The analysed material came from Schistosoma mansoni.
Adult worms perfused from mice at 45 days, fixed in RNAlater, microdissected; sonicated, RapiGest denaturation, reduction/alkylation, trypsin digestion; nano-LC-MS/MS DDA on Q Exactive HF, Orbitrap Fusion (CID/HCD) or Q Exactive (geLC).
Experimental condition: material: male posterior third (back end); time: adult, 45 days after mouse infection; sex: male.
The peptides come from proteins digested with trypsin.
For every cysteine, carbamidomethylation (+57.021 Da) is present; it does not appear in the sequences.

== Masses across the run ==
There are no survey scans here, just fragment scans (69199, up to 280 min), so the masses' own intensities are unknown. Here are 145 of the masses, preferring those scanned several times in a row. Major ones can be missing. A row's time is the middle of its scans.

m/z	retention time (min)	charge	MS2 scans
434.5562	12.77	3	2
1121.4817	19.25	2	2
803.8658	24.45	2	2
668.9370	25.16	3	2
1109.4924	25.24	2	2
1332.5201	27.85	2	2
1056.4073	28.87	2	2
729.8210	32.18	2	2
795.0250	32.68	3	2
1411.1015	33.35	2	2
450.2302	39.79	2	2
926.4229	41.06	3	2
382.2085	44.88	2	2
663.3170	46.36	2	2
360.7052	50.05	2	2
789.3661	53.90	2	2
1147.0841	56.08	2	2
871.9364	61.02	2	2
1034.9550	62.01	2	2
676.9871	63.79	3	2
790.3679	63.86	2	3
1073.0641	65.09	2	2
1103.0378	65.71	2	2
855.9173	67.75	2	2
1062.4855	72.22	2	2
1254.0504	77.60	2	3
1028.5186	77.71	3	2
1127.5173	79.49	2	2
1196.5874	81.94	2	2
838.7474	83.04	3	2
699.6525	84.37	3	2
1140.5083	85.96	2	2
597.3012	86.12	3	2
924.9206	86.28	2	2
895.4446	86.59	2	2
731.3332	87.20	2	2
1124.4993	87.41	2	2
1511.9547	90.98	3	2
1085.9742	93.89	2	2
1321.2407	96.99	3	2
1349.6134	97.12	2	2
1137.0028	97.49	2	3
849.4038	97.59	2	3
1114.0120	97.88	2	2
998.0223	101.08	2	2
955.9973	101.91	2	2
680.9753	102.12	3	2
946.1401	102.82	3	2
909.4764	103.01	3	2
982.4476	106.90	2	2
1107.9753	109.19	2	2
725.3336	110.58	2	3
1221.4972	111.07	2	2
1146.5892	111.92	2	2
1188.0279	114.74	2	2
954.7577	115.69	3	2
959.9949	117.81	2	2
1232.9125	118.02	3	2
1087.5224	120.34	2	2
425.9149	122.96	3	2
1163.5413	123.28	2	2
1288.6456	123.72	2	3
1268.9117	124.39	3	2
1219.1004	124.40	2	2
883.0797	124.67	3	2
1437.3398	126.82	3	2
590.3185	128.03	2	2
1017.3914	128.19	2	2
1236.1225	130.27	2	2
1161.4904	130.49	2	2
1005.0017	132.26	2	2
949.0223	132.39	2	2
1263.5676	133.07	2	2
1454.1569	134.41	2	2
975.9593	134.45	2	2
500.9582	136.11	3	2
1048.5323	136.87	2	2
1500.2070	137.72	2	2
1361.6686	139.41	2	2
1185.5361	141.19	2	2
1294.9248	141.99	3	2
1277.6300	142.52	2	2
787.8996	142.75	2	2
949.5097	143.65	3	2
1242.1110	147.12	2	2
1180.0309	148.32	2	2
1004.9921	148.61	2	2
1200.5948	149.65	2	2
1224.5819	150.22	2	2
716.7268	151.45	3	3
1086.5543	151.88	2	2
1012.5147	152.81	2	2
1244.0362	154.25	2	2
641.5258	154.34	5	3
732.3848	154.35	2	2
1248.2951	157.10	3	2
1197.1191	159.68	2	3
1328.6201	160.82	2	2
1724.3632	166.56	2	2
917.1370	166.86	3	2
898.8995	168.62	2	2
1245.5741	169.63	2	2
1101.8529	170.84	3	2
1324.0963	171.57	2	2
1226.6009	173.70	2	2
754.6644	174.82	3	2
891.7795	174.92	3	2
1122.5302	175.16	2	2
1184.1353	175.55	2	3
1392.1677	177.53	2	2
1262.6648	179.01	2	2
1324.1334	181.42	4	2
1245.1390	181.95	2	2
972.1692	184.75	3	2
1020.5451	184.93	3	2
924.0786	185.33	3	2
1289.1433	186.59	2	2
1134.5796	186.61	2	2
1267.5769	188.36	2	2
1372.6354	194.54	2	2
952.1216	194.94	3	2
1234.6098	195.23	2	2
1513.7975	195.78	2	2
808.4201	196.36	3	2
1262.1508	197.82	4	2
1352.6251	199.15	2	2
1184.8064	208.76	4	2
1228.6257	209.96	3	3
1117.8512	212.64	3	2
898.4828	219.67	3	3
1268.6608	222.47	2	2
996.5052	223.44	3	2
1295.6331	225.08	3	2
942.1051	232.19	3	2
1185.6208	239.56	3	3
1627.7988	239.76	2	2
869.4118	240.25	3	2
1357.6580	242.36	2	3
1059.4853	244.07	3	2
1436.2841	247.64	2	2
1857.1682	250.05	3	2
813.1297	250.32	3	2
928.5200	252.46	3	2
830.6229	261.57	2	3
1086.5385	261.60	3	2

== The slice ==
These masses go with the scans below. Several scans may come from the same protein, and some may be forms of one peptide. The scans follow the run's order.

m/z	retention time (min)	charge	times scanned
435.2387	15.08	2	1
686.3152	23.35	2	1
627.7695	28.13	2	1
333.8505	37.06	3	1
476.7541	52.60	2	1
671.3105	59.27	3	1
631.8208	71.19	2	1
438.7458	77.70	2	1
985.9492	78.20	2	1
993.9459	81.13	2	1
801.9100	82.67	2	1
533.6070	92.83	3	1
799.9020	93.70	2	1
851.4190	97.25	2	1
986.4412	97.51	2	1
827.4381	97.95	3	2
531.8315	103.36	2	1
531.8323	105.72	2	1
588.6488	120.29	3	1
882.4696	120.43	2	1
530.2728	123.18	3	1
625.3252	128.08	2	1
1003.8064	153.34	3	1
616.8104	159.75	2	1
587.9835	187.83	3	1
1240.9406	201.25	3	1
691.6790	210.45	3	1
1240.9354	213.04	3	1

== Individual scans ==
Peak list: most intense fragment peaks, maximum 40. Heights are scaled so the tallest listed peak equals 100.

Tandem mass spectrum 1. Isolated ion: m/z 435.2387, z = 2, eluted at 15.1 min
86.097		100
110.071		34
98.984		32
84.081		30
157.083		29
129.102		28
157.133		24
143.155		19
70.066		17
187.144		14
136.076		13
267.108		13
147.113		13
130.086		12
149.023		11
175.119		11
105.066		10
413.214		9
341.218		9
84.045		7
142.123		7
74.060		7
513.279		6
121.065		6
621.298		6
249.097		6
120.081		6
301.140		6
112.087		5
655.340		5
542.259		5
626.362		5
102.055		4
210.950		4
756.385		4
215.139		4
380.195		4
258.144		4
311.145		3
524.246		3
ID: LTIEHEK
Estimated confidence: 95%
Protein: Putative dynactin subunit 3 (Dynactin light chain p24) (A0A3Q0KML8)
What each peak is: 86.097 is L/I immonium, 110.071 is H immonium, 84.081 is K-NH3 immonium, 129.102 is y1-H2O, 187.144 is a2, 147.113 is y1, 130.086 is y1-NH3, 413.214 is y3, 84.045 is E-H2O immonium, 74.060 is T immonium, 655.340 is y5, 542.259 is y4, 102.055 is E immonium, 756.385 is y6, 215.139 is b2, 380.195 is internal IEH, 258.144 is y2-H2O, 524.246 is y4-H2O

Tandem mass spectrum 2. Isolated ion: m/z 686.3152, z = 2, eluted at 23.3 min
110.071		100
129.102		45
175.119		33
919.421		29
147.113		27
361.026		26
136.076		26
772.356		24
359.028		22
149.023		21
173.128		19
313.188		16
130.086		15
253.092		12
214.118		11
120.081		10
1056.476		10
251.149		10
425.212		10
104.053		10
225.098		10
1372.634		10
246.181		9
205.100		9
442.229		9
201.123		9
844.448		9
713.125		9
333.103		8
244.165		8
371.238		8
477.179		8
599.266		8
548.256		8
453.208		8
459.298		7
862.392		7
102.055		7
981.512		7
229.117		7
ID: SLDHFSHNCVR
Estimated confidence: 99%
Protein: Serine/threonine-protein phosphatase (A0A3Q0KL25)
What each peak is: 110.071 is H immonium, 175.119 is y1, 919.421 is y7, 772.356 is y6, 173.128 is a2, 253.092 is internal DH, 120.081 is F immonium, 1056.476 is y8, 425.212 is a4, 225.098 is internal SH, 201.123 is b2, 548.256 is y4, 453.208 is b4, 229.117 is internal LD

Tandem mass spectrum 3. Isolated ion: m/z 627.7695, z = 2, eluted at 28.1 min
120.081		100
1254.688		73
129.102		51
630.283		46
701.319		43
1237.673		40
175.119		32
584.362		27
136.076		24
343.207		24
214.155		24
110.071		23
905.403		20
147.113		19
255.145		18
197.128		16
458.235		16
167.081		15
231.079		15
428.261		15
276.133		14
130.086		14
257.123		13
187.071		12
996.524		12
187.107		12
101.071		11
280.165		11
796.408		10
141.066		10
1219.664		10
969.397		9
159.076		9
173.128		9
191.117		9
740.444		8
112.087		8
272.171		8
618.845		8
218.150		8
ID: ADVSDEM[+15.9949]CIAK
Estimated confidence: 80%
Protein: Aldehyde dehydrogenase,putative (G4LWI3), if the peptide is right
What each peak is: 129.102 is y1-H2O, 905.403 is y8-CH4SO, 147.113 is y1, 130.086 is y1-NH3, 187.071 is b2, 969.397 is y8, 159.076 is a2, 218.150 is y2

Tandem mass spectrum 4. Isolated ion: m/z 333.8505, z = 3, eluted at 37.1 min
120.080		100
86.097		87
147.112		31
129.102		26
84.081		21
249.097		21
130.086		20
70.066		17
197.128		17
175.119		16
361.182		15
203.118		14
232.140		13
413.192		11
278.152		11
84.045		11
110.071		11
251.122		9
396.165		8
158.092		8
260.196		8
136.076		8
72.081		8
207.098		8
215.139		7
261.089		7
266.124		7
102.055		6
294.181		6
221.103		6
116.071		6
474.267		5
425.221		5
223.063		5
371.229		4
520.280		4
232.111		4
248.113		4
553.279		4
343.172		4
ID: QHFILEGR
Estimated confidence: 99%
Protein: Serine/threonine-protein phosphatase (A0A3Q0KL25)
What each peak is: 120.080 is F immonium, 86.097 is L/I immonium, 249.097 is b2-NH3, 175.119 is y1, 361.182 is y3, 232.140 is y2, 413.192 is b3, 84.045 is E-H2O immonium, 110.071 is H immonium, 396.165 is b3-NH3, 158.092 is y1-NH3, 207.098 is b3^2+, 266.124 is b2, 102.055 is E immonium, 294.181 is y5^2+, 474.267 is y4, 248.113 is b2-H2O, 343.172 is y3-H2O

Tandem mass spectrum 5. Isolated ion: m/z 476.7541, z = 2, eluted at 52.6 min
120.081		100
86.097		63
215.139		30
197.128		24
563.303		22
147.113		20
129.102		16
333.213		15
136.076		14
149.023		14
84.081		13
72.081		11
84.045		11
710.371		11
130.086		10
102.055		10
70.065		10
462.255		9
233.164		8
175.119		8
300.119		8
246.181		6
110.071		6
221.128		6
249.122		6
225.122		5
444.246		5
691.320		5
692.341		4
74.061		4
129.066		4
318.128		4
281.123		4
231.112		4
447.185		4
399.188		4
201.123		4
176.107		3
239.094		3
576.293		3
ID: ELFTESVK
Estimated confidence: 99%
Protein: Secreted protein (A0A5K4F3N2)
What each peak is: 120.081 is F immonium, 86.097 is L/I immonium, 215.139 is a2, 563.303 is y5, 147.113 is y1, 129.102 is y1-H2O, 333.213 is y3, 84.081 is K-NH3 immonium, 72.081 is V immonium, 84.045 is E-H2O immonium, 710.371 is y6, 130.086 is y1-NH3, 102.055 is a1, 462.255 is y4, 300.119 is internal TES-H2O, 246.181 is y2, 221.128 is internal FT-CO, 249.122 is internal FT, 225.122 is b2-H2O, 444.246 is y4-H2O, 74.061 is T immonium, 318.128 is internal TES, 231.112 is internal FT-H2O

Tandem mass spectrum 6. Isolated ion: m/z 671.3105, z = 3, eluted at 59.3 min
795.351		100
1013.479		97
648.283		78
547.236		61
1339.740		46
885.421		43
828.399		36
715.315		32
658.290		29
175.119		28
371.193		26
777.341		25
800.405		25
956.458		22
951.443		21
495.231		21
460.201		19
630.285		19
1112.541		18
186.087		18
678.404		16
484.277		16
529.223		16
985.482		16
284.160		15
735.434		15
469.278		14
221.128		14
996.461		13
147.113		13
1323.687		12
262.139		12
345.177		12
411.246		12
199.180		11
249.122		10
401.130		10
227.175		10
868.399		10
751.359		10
ID: no peptide assigned

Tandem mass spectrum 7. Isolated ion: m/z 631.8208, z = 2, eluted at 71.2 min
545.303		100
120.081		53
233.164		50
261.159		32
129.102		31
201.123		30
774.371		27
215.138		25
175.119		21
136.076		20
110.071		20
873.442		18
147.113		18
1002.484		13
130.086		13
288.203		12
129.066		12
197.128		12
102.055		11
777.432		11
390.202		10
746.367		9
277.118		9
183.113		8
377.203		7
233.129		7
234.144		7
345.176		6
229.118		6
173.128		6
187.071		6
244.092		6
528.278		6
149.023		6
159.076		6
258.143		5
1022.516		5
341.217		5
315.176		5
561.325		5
ID: LFEVGGDPATTR
Estimated confidence: 90%
Protein: Serine/threonine-protein phosphatase (A0A3Q0KL25)
What each peak is: 545.303 is y5, 120.081 is F immonium, 233.164 is a2, 261.159 is b2, 201.123 is internal EV-CO, 774.371 is y8, 175.119 is y1, 873.442 is y9, 1002.484 is y10, 102.055 is E immonium, 390.202 is b3, 277.118 is internal FE, 229.118 is internal EV, 528.278 is b5-H2O

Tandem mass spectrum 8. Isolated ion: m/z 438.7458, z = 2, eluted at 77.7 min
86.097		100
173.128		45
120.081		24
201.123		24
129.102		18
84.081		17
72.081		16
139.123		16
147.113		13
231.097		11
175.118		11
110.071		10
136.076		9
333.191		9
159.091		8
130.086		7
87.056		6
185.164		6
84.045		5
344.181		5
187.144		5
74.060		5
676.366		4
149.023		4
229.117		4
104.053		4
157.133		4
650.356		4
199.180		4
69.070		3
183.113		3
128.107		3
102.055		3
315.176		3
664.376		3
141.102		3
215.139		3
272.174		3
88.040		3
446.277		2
ID: SITELWK
Estimated confidence: 95%
Protein: Secreted protein (A0A5K4F3N2)
What each peak is: 86.097 is L/I immonium, 173.128 is a2, 201.123 is b2, 129.102 is y1-H2O, 84.081 is K-NH3 immonium, 147.113 is y1, 231.097 is internal TE, 333.191 is y2, 159.091 is W immonium, 130.086 is y1-NH3, 84.045 is E-H2O immonium, 344.181 is internal ITE, 187.144 is internal IT-CO, 74.060 is T immonium, 676.366 is y5, 183.113 is b2-H2O, 102.055 is E immonium, 215.139 is internal IT, 446.277 is y3

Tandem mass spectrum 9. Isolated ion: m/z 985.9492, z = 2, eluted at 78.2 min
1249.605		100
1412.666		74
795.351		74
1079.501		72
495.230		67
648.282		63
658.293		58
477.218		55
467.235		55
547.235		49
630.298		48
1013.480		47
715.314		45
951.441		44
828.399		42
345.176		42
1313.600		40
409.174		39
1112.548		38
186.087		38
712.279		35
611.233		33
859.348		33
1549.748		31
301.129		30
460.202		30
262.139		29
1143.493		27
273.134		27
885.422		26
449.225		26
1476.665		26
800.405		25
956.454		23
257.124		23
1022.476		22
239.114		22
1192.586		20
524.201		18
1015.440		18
ID: ANATHYGLGAGVFTSDM[+15.9949]DK
Estimated confidence: 99%
Protein: Aldehyde dehydrogenase,putative (G4LWI3)
What each peak is: 1249.605 is y13-CH4SO, 1412.666 is y14-CH4SO, 795.351 is y7-CH4SO, 1079.501 is y11-CH4SO, 495.230 is b5, 648.282 is y6-CH4SO, 658.293 is b6, 477.218 is b5-H2O, 467.235 is a5, 547.235 is y5-CH4SO, 630.298 is a6, 1013.480 is b11, 715.314 is b7, 951.441 is y9-CH4SO, 828.399 is b8, 345.176 is y3-CH4SO, 1313.600 is y13, 409.174 is y3, 1112.548 is b12, 186.087 is b2, 712.279 is y6, 611.233 is y5, 859.348 is y7, 301.129 is internal HY, 460.202 is y4-CH4SO, 262.139 is y2, 1143.493 is y11, 273.134 is internal HY-CO, 885.422 is b9, 1476.665 is y14, 800.405 is a8, 956.454 is b10, 257.124 is b3, 1022.476 is y10-CH4SO, 239.114 is b3-H2O, 1192.586 is y12-CH4SO, 524.201 is y4, 1015.440 is y9

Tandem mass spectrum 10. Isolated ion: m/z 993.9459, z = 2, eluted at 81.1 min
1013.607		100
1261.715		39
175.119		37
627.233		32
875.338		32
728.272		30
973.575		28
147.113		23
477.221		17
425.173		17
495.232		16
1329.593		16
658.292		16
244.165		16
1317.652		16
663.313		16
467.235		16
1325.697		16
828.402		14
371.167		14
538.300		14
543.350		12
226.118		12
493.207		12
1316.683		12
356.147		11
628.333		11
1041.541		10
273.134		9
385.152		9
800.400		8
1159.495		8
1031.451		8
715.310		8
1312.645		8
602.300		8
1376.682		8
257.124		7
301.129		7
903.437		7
Relative to scan 9, the neutral mass is about 15.99 Da heavier. Recurring here: that scan's b3, b5, b6, b7 and b8. Moved by the same mass: scan 9's y3 to 425.173, y5 to 627.233, y6 to 728.272, y7 to 875.338, y9 to 1031.451.
ID: ANATHYGLGAGVFTSDM[+31.9898]DK
Estimated confidence: 90%
Protein: Aldehyde dehydrogenase,putative (G4LWI3)
What each peak is: 627.233 is y5, 875.338 is y7, 728.272 is y6, 147.113 is y1, 477.221 is b5-H2O, 425.173 is y3, 495.232 is b5, 1329.593 is y13, 658.292 is b6, 467.235 is a5, 828.402 is b8, 800.400 is a8, 1159.495 is y11, 1031.451 is y9, 715.310 is b7, 257.124 is b3

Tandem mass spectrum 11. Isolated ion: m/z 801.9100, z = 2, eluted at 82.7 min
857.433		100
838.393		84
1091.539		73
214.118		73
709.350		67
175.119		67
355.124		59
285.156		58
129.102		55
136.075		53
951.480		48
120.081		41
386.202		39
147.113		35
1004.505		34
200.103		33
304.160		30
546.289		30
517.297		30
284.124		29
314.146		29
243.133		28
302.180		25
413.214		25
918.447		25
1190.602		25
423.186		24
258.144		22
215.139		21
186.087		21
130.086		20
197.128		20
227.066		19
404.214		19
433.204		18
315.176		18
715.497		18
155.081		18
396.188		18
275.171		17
ID: VNAQVSFGPGEIEQK
Estimated confidence: 99%
Protein: Putative alpha-glucosidase (A0A3Q0KD49)
What each peak is: 857.433 is y8, 1091.539 is y10, 214.118 is b2, 285.156 is b3, 129.102 is y1-H2O, 120.081 is F immonium, 386.202 is y3-H2O, 147.113 is y1, 1004.505 is y9, 200.103 is internal AQ, 517.297 is y4, 284.124 is internal PGE, 314.146 is internal NAQ, 243.133 is internal EI, 413.214 is b4, 1190.602 is y11, 258.144 is y2-NH3, 215.139 is internal EI-CO, 186.087 is internal NA, 130.086 is y1-NH3, 404.214 is y3, 155.081 is internal GP, 396.188 is b4-NH3, 275.171 is y2

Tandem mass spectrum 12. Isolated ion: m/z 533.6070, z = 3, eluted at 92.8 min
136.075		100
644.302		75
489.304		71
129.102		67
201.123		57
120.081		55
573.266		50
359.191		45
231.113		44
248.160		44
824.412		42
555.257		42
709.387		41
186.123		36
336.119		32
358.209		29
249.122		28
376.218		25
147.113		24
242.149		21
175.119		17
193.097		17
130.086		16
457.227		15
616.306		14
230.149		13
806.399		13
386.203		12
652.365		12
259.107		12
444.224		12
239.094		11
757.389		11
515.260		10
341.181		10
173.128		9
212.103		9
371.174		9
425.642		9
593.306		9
ID: EFGKEALDGYLQTK
Estimated confidence: 99%
Protein: Aldehyde dehydrogenase,putative (G4LWI3)
What each peak is: 136.075 is Y immonium, 644.302 is b6-H2O, 489.304 is y4, 129.102 is y1-H2O, 120.081 is F immonium, 573.266 is b5-H2O, 359.191 is y3-NH3, 248.160 is y2, 824.412 is y7, 709.387 is y6, 186.123 is internal GK, 336.119 is internal DGY, 358.209 is y3-H2O, 249.122 is a2, 376.218 is y3, 147.113 is y1, 242.149 is internal LQ, 130.086 is y1-NH3, 230.149 is y2-H2O, 806.399 is y7-H2O, 386.203 is internal GKEA, 652.365 is y5, 259.107 is b2-H2O, 444.224 is b4-H2O, 757.389 is b7-H2O

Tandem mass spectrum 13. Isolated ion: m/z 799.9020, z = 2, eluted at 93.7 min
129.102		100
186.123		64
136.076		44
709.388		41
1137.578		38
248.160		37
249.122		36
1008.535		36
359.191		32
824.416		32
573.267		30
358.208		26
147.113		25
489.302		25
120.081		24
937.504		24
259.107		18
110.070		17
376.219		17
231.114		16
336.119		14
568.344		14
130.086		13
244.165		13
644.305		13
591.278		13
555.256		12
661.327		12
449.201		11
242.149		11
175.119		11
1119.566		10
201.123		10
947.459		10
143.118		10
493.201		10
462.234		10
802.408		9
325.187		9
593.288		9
The same neutral mass as scan 12, at another charge. Recurring here: that scan's y1, y2, y3, y4, y6 and y7.
ID: EFGKEALDGYLQTK
Estimated confidence: 90%
Protein: Aldehyde dehydrogenase,putative (G4LWI3)
What each peak is: 129.102 is y1-H2O, 186.123 is internal GK, 136.076 is Y immonium, 709.388 is y6, 1137.578 is y10, 248.160 is y2, 249.122 is a2, 1008.535 is y9, 359.191 is y3-NH3, 824.416 is y7, 573.267 is b5-H2O, 358.208 is y3-H2O, 147.113 is y1, 489.302 is y4, 120.081 is F immonium, 937.504 is y8, 259.107 is b2-H2O, 376.219 is y3, 336.119 is internal DGY, 130.086 is y1-NH3, 644.305 is b6-H2O, 591.278 is b5, 449.201 is internal LDGY, 242.149 is internal LQ, 1119.566 is y10-H2O, 462.234 is b4

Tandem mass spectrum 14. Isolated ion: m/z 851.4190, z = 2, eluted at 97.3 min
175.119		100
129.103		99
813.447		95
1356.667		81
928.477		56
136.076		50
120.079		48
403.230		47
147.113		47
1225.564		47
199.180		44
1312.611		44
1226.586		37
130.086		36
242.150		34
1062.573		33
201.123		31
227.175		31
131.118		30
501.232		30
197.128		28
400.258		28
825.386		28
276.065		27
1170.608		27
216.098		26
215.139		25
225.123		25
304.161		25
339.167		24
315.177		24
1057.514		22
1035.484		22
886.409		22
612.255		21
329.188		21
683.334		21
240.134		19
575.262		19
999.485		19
ID: DCLNHPAFGEISTLK
Estimated confidence: 60%
Protein: Putative dynactin subunit 3 (Dynactin light chain p24) (A0A3Q0KML8), if the peptide is right
What each peak is: 129.103 is y1-H2O, 120.079 is F immonium, 147.113 is y1, 130.086 is y1-NH3, 1062.573 is y10, 276.065 is b2

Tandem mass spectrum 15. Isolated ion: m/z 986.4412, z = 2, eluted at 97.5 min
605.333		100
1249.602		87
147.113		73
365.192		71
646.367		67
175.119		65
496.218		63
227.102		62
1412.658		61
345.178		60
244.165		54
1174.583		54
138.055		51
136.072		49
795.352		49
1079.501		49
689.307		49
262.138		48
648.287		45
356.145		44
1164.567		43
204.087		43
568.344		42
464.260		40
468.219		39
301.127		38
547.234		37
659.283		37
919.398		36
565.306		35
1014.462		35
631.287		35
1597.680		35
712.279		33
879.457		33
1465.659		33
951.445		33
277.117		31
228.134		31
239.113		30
Against scan 9, the neutral mass is about 0.98 Da heavier. The peaks in common include that scan's y2 and y6. Shifted by that mass: that scan's b5 to 496.218, b6 to 659.283, b11 to 1014.462.
ID: AN[+0.9840]ATHYGLGAGVFTSDM[+15.9949]DK
Estimated confidence: 60%
Protein: Aldehyde dehydrogenase,putative (G4LWI3), if the peptide is right
What each peak is: 1249.602 is y13-CH4SO, 147.113 is y1, 496.218 is b5, 1412.658 is y14-CH4SO, 345.178 is y3-CH4SO, 795.352 is y7-CH4SO, 1079.501 is y11-CH4SO, 262.138 is y2, 648.287 is y6-CH4SO, 468.219 is a5, 547.234 is y5-CH4SO, 659.283 is b6, 1014.462 is b11, 631.287 is a6, 712.279 is y6, 951.445 is y9-CH4SO

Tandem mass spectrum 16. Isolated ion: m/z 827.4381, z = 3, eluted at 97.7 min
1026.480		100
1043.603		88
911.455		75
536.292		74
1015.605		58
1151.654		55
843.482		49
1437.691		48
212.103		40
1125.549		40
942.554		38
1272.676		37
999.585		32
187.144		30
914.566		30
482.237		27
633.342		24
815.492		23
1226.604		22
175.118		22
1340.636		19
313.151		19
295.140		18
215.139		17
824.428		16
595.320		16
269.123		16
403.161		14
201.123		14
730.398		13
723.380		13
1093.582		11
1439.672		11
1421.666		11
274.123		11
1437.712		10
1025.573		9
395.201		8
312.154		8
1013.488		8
ID: RPAPNPPIVTPNTVDSTQISGYR
Estimated confidence: 99%
Protein: Serine/threonine-protein phosphatase (A0A3Q0KL25)
What each peak is: 1026.480 is y9, 1043.603 is b10, 911.455 is y8, 536.292 is b5, 1015.605 is a10, 843.482 is b8, 1437.691 is y13, 212.103 is internal PN, 1125.549 is y10, 942.554 is b9, 482.237 is y4, 633.342 is b6, 815.492 is a8, 1226.604 is y11, 175.118 is y1, 1340.636 is y12, 313.151 is internal TPN, 295.140 is internal TPN-H2O, 824.428 is y7, 595.320 is y5, 201.123 is internal VT, 730.398 is b7, 723.380 is y6, 1025.573 is b10-H2O, 395.201 is y3

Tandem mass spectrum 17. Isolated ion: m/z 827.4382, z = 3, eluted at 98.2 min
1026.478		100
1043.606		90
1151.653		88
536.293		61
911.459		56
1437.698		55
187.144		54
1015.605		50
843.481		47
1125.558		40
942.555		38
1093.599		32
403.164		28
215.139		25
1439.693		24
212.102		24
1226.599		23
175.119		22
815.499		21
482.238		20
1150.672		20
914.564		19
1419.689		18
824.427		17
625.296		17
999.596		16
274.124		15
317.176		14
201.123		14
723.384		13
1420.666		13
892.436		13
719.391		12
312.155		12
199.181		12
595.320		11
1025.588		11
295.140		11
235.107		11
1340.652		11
Same precursor as scan 16. Shared peaks include that scan's y6, y7, y8, y9, y10, y11, y12 and y13.
ID: RPAPNPPIVTPNTVDSTQISGYR
Estimated confidence: 99%
Protein: Serine/threonine-protein phosphatase (A0A3Q0KL25)
What each peak is: 1026.478 is y9, 1043.606 is b10, 536.293 is b5, 911.459 is y8, 1437.698 is y13, 1015.605 is a10, 843.481 is b8, 1125.558 is y10, 942.555 is b9, 212.102 is internal PN, 1226.599 is y11, 175.119 is y1, 482.238 is y4, 914.564 is a9, 1419.689 is y13-H2O, 824.427 is y7, 317.176 is b6^2+, 201.123 is internal VT, 723.384 is y6, 1420.666 is y13-NH3, 719.391 is b14-NH3^2+, 595.320 is y5, 1025.588 is b10-H2O, 1340.652 is y12

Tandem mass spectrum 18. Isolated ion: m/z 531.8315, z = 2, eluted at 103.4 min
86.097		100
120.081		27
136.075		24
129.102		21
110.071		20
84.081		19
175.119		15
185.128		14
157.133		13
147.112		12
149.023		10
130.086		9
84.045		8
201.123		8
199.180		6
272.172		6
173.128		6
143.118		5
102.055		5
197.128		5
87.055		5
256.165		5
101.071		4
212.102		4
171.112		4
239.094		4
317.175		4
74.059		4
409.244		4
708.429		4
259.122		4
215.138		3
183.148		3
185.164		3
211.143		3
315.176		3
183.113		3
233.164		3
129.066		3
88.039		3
ID: LAAVVSIYVK
Estimated confidence: 99%
Protein: Secreted protein (A0A5K4F3N2)
What each peak is: 86.097 is L/I immonium, 136.075 is Y immonium, 129.102 is y1-H2O, 84.081 is K-NH3 immonium, 185.128 is b2, 157.133 is a2, 147.112 is y1, 130.086 is y1-NH3, 201.123 is internal SI, 173.128 is internal SI-CO, 143.118 is internal AV-CO, 256.165 is b3, 171.112 is internal AV, 409.244 is y3, 708.429 is y6, 183.113 is internal SI-H2O

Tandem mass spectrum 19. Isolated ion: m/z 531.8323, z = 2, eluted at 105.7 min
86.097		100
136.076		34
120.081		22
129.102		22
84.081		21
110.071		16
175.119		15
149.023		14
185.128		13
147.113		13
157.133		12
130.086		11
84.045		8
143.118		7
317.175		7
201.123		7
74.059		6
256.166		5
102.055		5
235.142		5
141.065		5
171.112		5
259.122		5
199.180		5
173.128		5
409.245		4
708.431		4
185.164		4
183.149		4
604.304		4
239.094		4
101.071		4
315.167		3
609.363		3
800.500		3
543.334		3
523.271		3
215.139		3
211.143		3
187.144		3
Same precursor as scan 18, but 2 min later. Recurring here: that scan's b2, b3, y1, y3 and y6.
ID: LAAVVSIYVK
Estimated confidence: 99%
Protein: Secreted protein (A0A5K4F3N2)
What each peak is: 86.097 is L/I immonium, 136.076 is Y immonium, 129.102 is y1-H2O, 84.081 is K-NH3 immonium, 185.128 is b2, 147.113 is y1, 157.133 is a2, 130.086 is y1-NH3, 143.118 is internal AV-CO, 201.123 is internal SI, 256.166 is b3, 171.112 is internal AV, 173.128 is internal SI-CO, 409.245 is y3, 708.431 is y6, 609.363 is y5

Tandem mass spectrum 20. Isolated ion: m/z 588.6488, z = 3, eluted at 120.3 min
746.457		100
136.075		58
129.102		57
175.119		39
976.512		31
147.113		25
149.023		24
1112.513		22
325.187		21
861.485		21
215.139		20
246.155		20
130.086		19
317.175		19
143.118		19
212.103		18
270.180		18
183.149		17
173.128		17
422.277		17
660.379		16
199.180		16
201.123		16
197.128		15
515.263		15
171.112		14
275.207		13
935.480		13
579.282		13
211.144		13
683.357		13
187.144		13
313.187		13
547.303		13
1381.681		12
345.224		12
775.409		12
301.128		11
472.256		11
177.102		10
ID: VGIIGGSGFDDPNLFKK
Estimated confidence: 99%
Protein: S-methyl-5'-thioadenosine phosphorylase (I0B503)
What each peak is: 746.457 is y6, 129.102 is a2, 976.512 is y8, 147.113 is y1, 325.187 is internal PNL, 861.485 is y7, 130.086 is y1-NH3, 270.180 is b3, 422.277 is y3, 275.207 is y2, 1381.681 is y13, 472.256 is internal PNLF

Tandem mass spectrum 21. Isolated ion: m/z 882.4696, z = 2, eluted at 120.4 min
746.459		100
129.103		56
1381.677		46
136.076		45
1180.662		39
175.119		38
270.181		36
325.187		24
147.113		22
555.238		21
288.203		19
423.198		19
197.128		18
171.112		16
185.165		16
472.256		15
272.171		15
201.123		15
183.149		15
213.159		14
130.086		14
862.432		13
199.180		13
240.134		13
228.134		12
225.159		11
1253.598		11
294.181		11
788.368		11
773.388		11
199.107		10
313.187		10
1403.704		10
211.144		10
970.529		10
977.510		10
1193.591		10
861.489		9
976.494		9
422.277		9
Same neutral mass as scan 20, in a different charge state and at about the same time. Shared peaks include that scan's b3, y1, y3, y6, y7 and y13.
ID: VGIIGGSGFDDPNLFKK
Estimated confidence: 90%
Protein: S-methyl-5'-thioadenosine phosphorylase (I0B503)
What each peak is: 746.459 is y6, 129.103 is a2, 1381.677 is y13, 270.181 is b3, 325.187 is internal PNL, 147.113 is y1, 472.256 is internal PNLF, 130.086 is y1-NH3, 228.134 is internal IGG, 861.489 is y7, 422.277 is y3

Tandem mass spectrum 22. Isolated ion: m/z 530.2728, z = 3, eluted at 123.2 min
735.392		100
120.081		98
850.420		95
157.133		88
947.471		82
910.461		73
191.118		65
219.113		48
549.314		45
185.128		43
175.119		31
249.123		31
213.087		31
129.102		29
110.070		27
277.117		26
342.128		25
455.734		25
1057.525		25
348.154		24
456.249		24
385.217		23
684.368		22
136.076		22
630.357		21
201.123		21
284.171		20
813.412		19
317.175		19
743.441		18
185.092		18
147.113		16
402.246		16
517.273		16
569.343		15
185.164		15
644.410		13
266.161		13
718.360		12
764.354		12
ID: ALAFEFPEDLATHK
Estimated confidence: 99%
Protein: Putative alpha-glucosidase (A0A3Q0KD49)
What each peak is: 120.081 is F immonium, 157.133 is a2, 910.461 is y8, 185.128 is b2, 129.102 is y1-H2O, 110.070 is H immonium, 342.128 is internal PED, 455.734 is y8^2+, 1057.525 is y9, 348.154 is internal AFE, 456.249 is y4, 385.217 is y3, 684.368 is y6, 284.171 is y2, 813.412 is y7, 147.113 is y1, 569.343 is y5, 266.161 is y2-H2O
Probable co-eluting peptide: IPDWFLNR [z=2] - 175.119 is y1, 402.246 is y3, 549.314 is y4, 735.392 is y5, 850.420 is y6, 947.471 is y7

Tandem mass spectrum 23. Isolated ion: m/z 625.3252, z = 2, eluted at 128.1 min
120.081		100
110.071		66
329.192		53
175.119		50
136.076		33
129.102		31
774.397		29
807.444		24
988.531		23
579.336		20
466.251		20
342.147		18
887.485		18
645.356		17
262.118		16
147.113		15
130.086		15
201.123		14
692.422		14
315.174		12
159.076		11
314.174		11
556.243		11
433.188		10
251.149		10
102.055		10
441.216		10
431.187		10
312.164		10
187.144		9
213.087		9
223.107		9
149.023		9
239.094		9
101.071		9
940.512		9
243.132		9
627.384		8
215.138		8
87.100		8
ID: FNTLEEVIER
Estimated confidence: 99%
Protein: Aldehyde dehydrogenase,putative (G4LWI3)
What each peak is: 120.081 is F immonium, 175.119 is y1, 774.397 is y6, 988.531 is y8, 887.485 is y7, 645.356 is y5, 262.118 is b2, 314.174 is y5-H2O^2+, 102.055 is E immonium

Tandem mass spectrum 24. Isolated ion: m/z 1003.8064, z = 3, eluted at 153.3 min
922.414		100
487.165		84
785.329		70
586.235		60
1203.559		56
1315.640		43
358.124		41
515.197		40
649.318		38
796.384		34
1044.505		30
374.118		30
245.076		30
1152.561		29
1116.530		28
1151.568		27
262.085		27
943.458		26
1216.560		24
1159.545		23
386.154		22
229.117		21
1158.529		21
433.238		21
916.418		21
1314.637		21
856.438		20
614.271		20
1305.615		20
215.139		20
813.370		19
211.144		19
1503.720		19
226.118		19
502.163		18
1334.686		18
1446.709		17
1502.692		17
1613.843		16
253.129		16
ID: AALWGHDGNPQSYANLYGTHNFFMGLK
Estimated confidence: 60%
Protein: Putative alpha-glucosidase (A0A3Q0KD49), if the peptide is right
What each peak is: 922.414 is b9, 1044.505 is y18^2+, 1151.568 is y10, 1216.560 is b12-H2O, 1314.637 is y11, 856.438 is y7

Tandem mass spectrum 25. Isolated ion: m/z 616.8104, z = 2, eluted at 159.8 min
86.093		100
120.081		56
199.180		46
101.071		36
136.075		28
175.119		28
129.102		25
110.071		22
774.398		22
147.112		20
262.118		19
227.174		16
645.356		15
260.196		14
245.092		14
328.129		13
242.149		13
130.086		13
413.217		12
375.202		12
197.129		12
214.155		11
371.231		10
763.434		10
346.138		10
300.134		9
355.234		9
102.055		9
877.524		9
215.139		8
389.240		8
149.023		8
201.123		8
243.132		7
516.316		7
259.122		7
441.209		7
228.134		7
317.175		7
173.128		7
Against scan 23, this peptide measures about 17.03 Da lighter. The peaks in common include scan 23's y1, y5 and y6. Moved by the same mass: that scan's b2 to 245.092.
ID: FN[-17.0265]TLEEVIER
Estimated confidence: 60%
Protein: Aldehyde dehydrogenase,putative (G4LWI3), if the peptide is right
What each peak is: 120.081 is F immonium, 175.119 is y1, 774.398 is y6, 645.356 is y5, 245.092 is b2, 328.129 is b3-H2O, 346.138 is b3, 102.055 is E immonium, 516.316 is y4, 441.209 is b4-H2O

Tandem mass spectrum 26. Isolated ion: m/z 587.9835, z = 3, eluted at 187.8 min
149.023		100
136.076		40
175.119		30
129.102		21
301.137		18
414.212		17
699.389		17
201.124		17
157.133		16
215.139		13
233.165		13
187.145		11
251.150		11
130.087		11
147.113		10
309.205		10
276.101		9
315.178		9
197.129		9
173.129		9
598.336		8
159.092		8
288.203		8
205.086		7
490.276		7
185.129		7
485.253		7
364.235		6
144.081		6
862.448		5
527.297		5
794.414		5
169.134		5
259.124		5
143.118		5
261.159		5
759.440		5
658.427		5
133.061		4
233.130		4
ID: YHLLPYIYTLFYR
Estimated confidence: 99%
Protein: Putative alpha-glucosidase (A0A3Q0KD49)
What each peak is: 136.076 is Y immonium, 175.119 is y1, 414.212 is b3, 699.389 is y5, 598.336 is y4, 485.253 is y3, 364.235 is internal HLL, 862.448 is y6, 527.297 is b4, 794.414 is b12^2+

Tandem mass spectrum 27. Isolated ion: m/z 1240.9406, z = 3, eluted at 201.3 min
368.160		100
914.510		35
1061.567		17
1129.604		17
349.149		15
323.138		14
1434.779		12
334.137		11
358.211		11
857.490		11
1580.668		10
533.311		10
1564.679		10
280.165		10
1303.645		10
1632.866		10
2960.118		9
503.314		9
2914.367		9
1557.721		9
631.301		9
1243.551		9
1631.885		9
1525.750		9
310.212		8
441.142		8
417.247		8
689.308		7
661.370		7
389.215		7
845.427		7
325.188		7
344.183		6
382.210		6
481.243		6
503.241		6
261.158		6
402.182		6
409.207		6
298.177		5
ID: GYFIQPTVFADVSDEM[+15.9949]CIAKEEIFGPVQCILK
Estimated confidence: 90%
Protein: Aldehyde dehydrogenase,putative (G4LWI3)
What each peak is: 368.160 is b3, 914.510 is y8, 334.137 is internal FAD, 857.490 is y7, 533.311 is y4, 280.165 is internal PTV-H2O, 1631.885 is y14, 661.370 is y5, 389.215 is internal FIQ, 325.188 is internal PVQ, 382.210 is internal GPVQ, 481.243 is b4, 261.158 is internal FI, 402.182 is internal QCI, 298.177 is internal PTV

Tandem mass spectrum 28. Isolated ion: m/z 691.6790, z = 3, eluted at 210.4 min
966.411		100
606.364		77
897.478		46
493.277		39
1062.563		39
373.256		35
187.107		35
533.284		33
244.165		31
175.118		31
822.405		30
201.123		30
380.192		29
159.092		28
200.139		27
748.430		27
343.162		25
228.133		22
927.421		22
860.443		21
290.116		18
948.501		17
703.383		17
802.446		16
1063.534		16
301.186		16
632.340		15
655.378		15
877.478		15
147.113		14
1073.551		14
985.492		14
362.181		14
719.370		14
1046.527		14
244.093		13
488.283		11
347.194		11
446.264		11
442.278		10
ID: NLVDQLYELYSAMSVAEK
Estimated confidence: 90%
Protein: Putative dynactin subunit 3 (Dynactin light chain p24) (A0A3Q0KML8)
What each peak is: 533.284 is y5, 822.405 is y8, 200.139 is a2, 228.133 is b2, 147.113 is y1, 347.194 is y3, 446.264 is y4
Probable co-eluting peptide: HLEIIYQINAEFLDVVR [z=3] - 175.118 is y1, 373.256 is y3, 380.192 is b3, 488.283 is y4, 493.277 is b4, 606.364 is b5, 877.478 is y7, 1062.563 is y9

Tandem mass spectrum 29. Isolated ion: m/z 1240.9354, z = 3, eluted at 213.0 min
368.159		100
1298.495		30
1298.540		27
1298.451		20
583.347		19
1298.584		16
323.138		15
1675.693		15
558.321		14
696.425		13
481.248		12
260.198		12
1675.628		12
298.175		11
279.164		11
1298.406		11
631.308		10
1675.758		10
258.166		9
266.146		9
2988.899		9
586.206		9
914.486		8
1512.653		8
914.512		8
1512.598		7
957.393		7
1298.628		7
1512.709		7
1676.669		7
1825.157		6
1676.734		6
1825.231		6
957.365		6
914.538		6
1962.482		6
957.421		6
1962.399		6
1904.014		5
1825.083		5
Same precursor as scan 27, but 12 min later. Shared peaks include that scan's b3, b4 and y8.
ID: GYFIQPTVFADVSDEM[+15.9949]CIAKEEIFGPVQCILK
Estimated confidence: 60%
Protein: Aldehyde dehydrogenase,putative (G4LWI3), if the peptide is right
What each peak is: 368.159 is b3, 481.248 is b4, 260.198 is y2, 298.175 is internal PTV, 631.308 is internal PTVFAD, 914.512 is y8

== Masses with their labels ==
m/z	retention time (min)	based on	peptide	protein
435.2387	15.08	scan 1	LTIEHEK	Putative dynactin subunit 3 (Dynactin light chain p24) (A0A3Q0KML8)
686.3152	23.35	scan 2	SLDHFSHNCVR	Serine/threonine-protein phosphatase (A0A3Q0KL25)
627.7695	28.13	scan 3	ADVSDEM[+15.9949]CIAK (uncertain)	Aldehyde dehydrogenase,putative (G4LWI3), if the peptide is right
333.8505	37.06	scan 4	QHFILEGR	Serine/threonine-protein phosphatase (A0A3Q0KL25)
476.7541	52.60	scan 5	ELFTESVK	Secreted protein (A0A5K4F3N2)
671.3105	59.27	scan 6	unassigned	-
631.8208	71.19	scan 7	LFEVGGDPATTR	Serine/threonine-protein phosphatase (A0A3Q0KL25)
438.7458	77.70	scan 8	SITELWK	Secreted protein (A0A5K4F3N2)
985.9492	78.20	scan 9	ANATHYGLGAGVFTSDM[+15.9949]DK	Aldehyde dehydrogenase,putative (G4LWI3)
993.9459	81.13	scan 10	ANATHYGLGAGVFTSDM[+31.9898]DK	Aldehyde dehydrogenase,putative (G4LWI3)
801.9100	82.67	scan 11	VNAQVSFGPGEIEQK	Putative alpha-glucosidase (A0A3Q0KD49)
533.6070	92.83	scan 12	EFGKEALDGYLQTK	Aldehyde dehydrogenase,putative (G4LWI3)
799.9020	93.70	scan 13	EFGKEALDGYLQTK	Aldehyde dehydrogenase,putative (G4LWI3)
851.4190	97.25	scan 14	DCLNHPAFGEISTLK (uncertain)	Putative dynactin subunit 3 (Dynactin light chain p24) (A0A3Q0KML8), if the peptide is right
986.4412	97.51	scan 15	AN[+0.9840]ATHYGLGAGVFTSDM[+15.9949]DK (uncertain)	Aldehyde dehydrogenase,putative (G4LWI3), if the peptide is right
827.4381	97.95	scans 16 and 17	RPAPNPPIVTPNTVDSTQISGYR	Serine/threonine-protein phosphatase (A0A3Q0KL25)
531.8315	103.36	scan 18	LAAVVSIYVK	Secreted protein (A0A5K4F3N2)
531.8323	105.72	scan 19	LAAVVSIYVK	Secreted protein (A0A5K4F3N2)
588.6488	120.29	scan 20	VGIIGGSGFDDPNLFKK	S-methyl-5'-thioadenosine phosphorylase (I0B503)
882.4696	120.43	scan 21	VGIIGGSGFDDPNLFKK	S-methyl-5'-thioadenosine phosphorylase (I0B503)
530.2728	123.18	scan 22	ALAFEFPEDLATHK	Putative alpha-glucosidase (A0A3Q0KD49)
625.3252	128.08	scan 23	FNTLEEVIER	Aldehyde dehydrogenase,putative (G4LWI3)
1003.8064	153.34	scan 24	AALWGHDGNPQSYANLYGTHNFFMGLK (uncertain)	Putative alpha-glucosidase (A0A3Q0KD49), if the peptide is right
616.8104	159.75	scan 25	FN[-17.0265]TLEEVIER (uncertain)	Aldehyde dehydrogenase,putative (G4LWI3), if the peptide is right
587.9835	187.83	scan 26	YHLLPYIYTLFYR	Putative alpha-glucosidase (A0A3Q0KD49)
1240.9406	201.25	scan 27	GYFIQPTVFADVSDEM[+15.9949]CIAKEEIFGPVQCILK	Aldehyde dehydrogenase,putative (G4LWI3)
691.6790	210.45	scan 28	NLVDQLYELYSAMSVAEK	Putative dynactin subunit 3 (Dynactin light chain p24) (A0A3Q0KML8)
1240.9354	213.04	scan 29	GYFIQPTVFADVSDEM[+15.9949]CIAKEEIFGPVQCILK (uncertain)	Aldehyde dehydrogenase,putative (G4LWI3), if the peptide is right

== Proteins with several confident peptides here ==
- Scans 1 and 28: 2 peptides of Putative dynactin subunit 3 (Dynactin light chain p24) (A0A3Q0KML8). These scans cover residues 27-51 of its 185 residues. Scan 14 may belong here too.
- Scans 2, 4, 7, 16 and 17: 4 peptides of Serine/threonine-protein phosphatase (A0A3Q0KL25). These scans cover residues 47-54, 100-111, 243-253 and 502-524 of its 599 residues.
- Scans 5, 8, 18 and 19: 3 peptides of Secreted protein (A0A5K4F3N2). These scans cover residues 41-48, 52-58 and 81-90 of its 106 residues.
- Scans 9, 10, 12, 13, 23 and 27: 4 peptides of Aldehyde dehydrogenase,putative (G4LWI3). These scans cover residues 369-429 and 467-480 of its 491 residues. Scans 3, 15, 25 and 29 may belong here too.
- Scans 11, 22 and 26: 3 peptides of Putative alpha-glucosidase (A0A3Q0KD49). These scans cover residues 197-211, 653-665 and 676-689 of its 899 residues. Scan 24 may belong here too.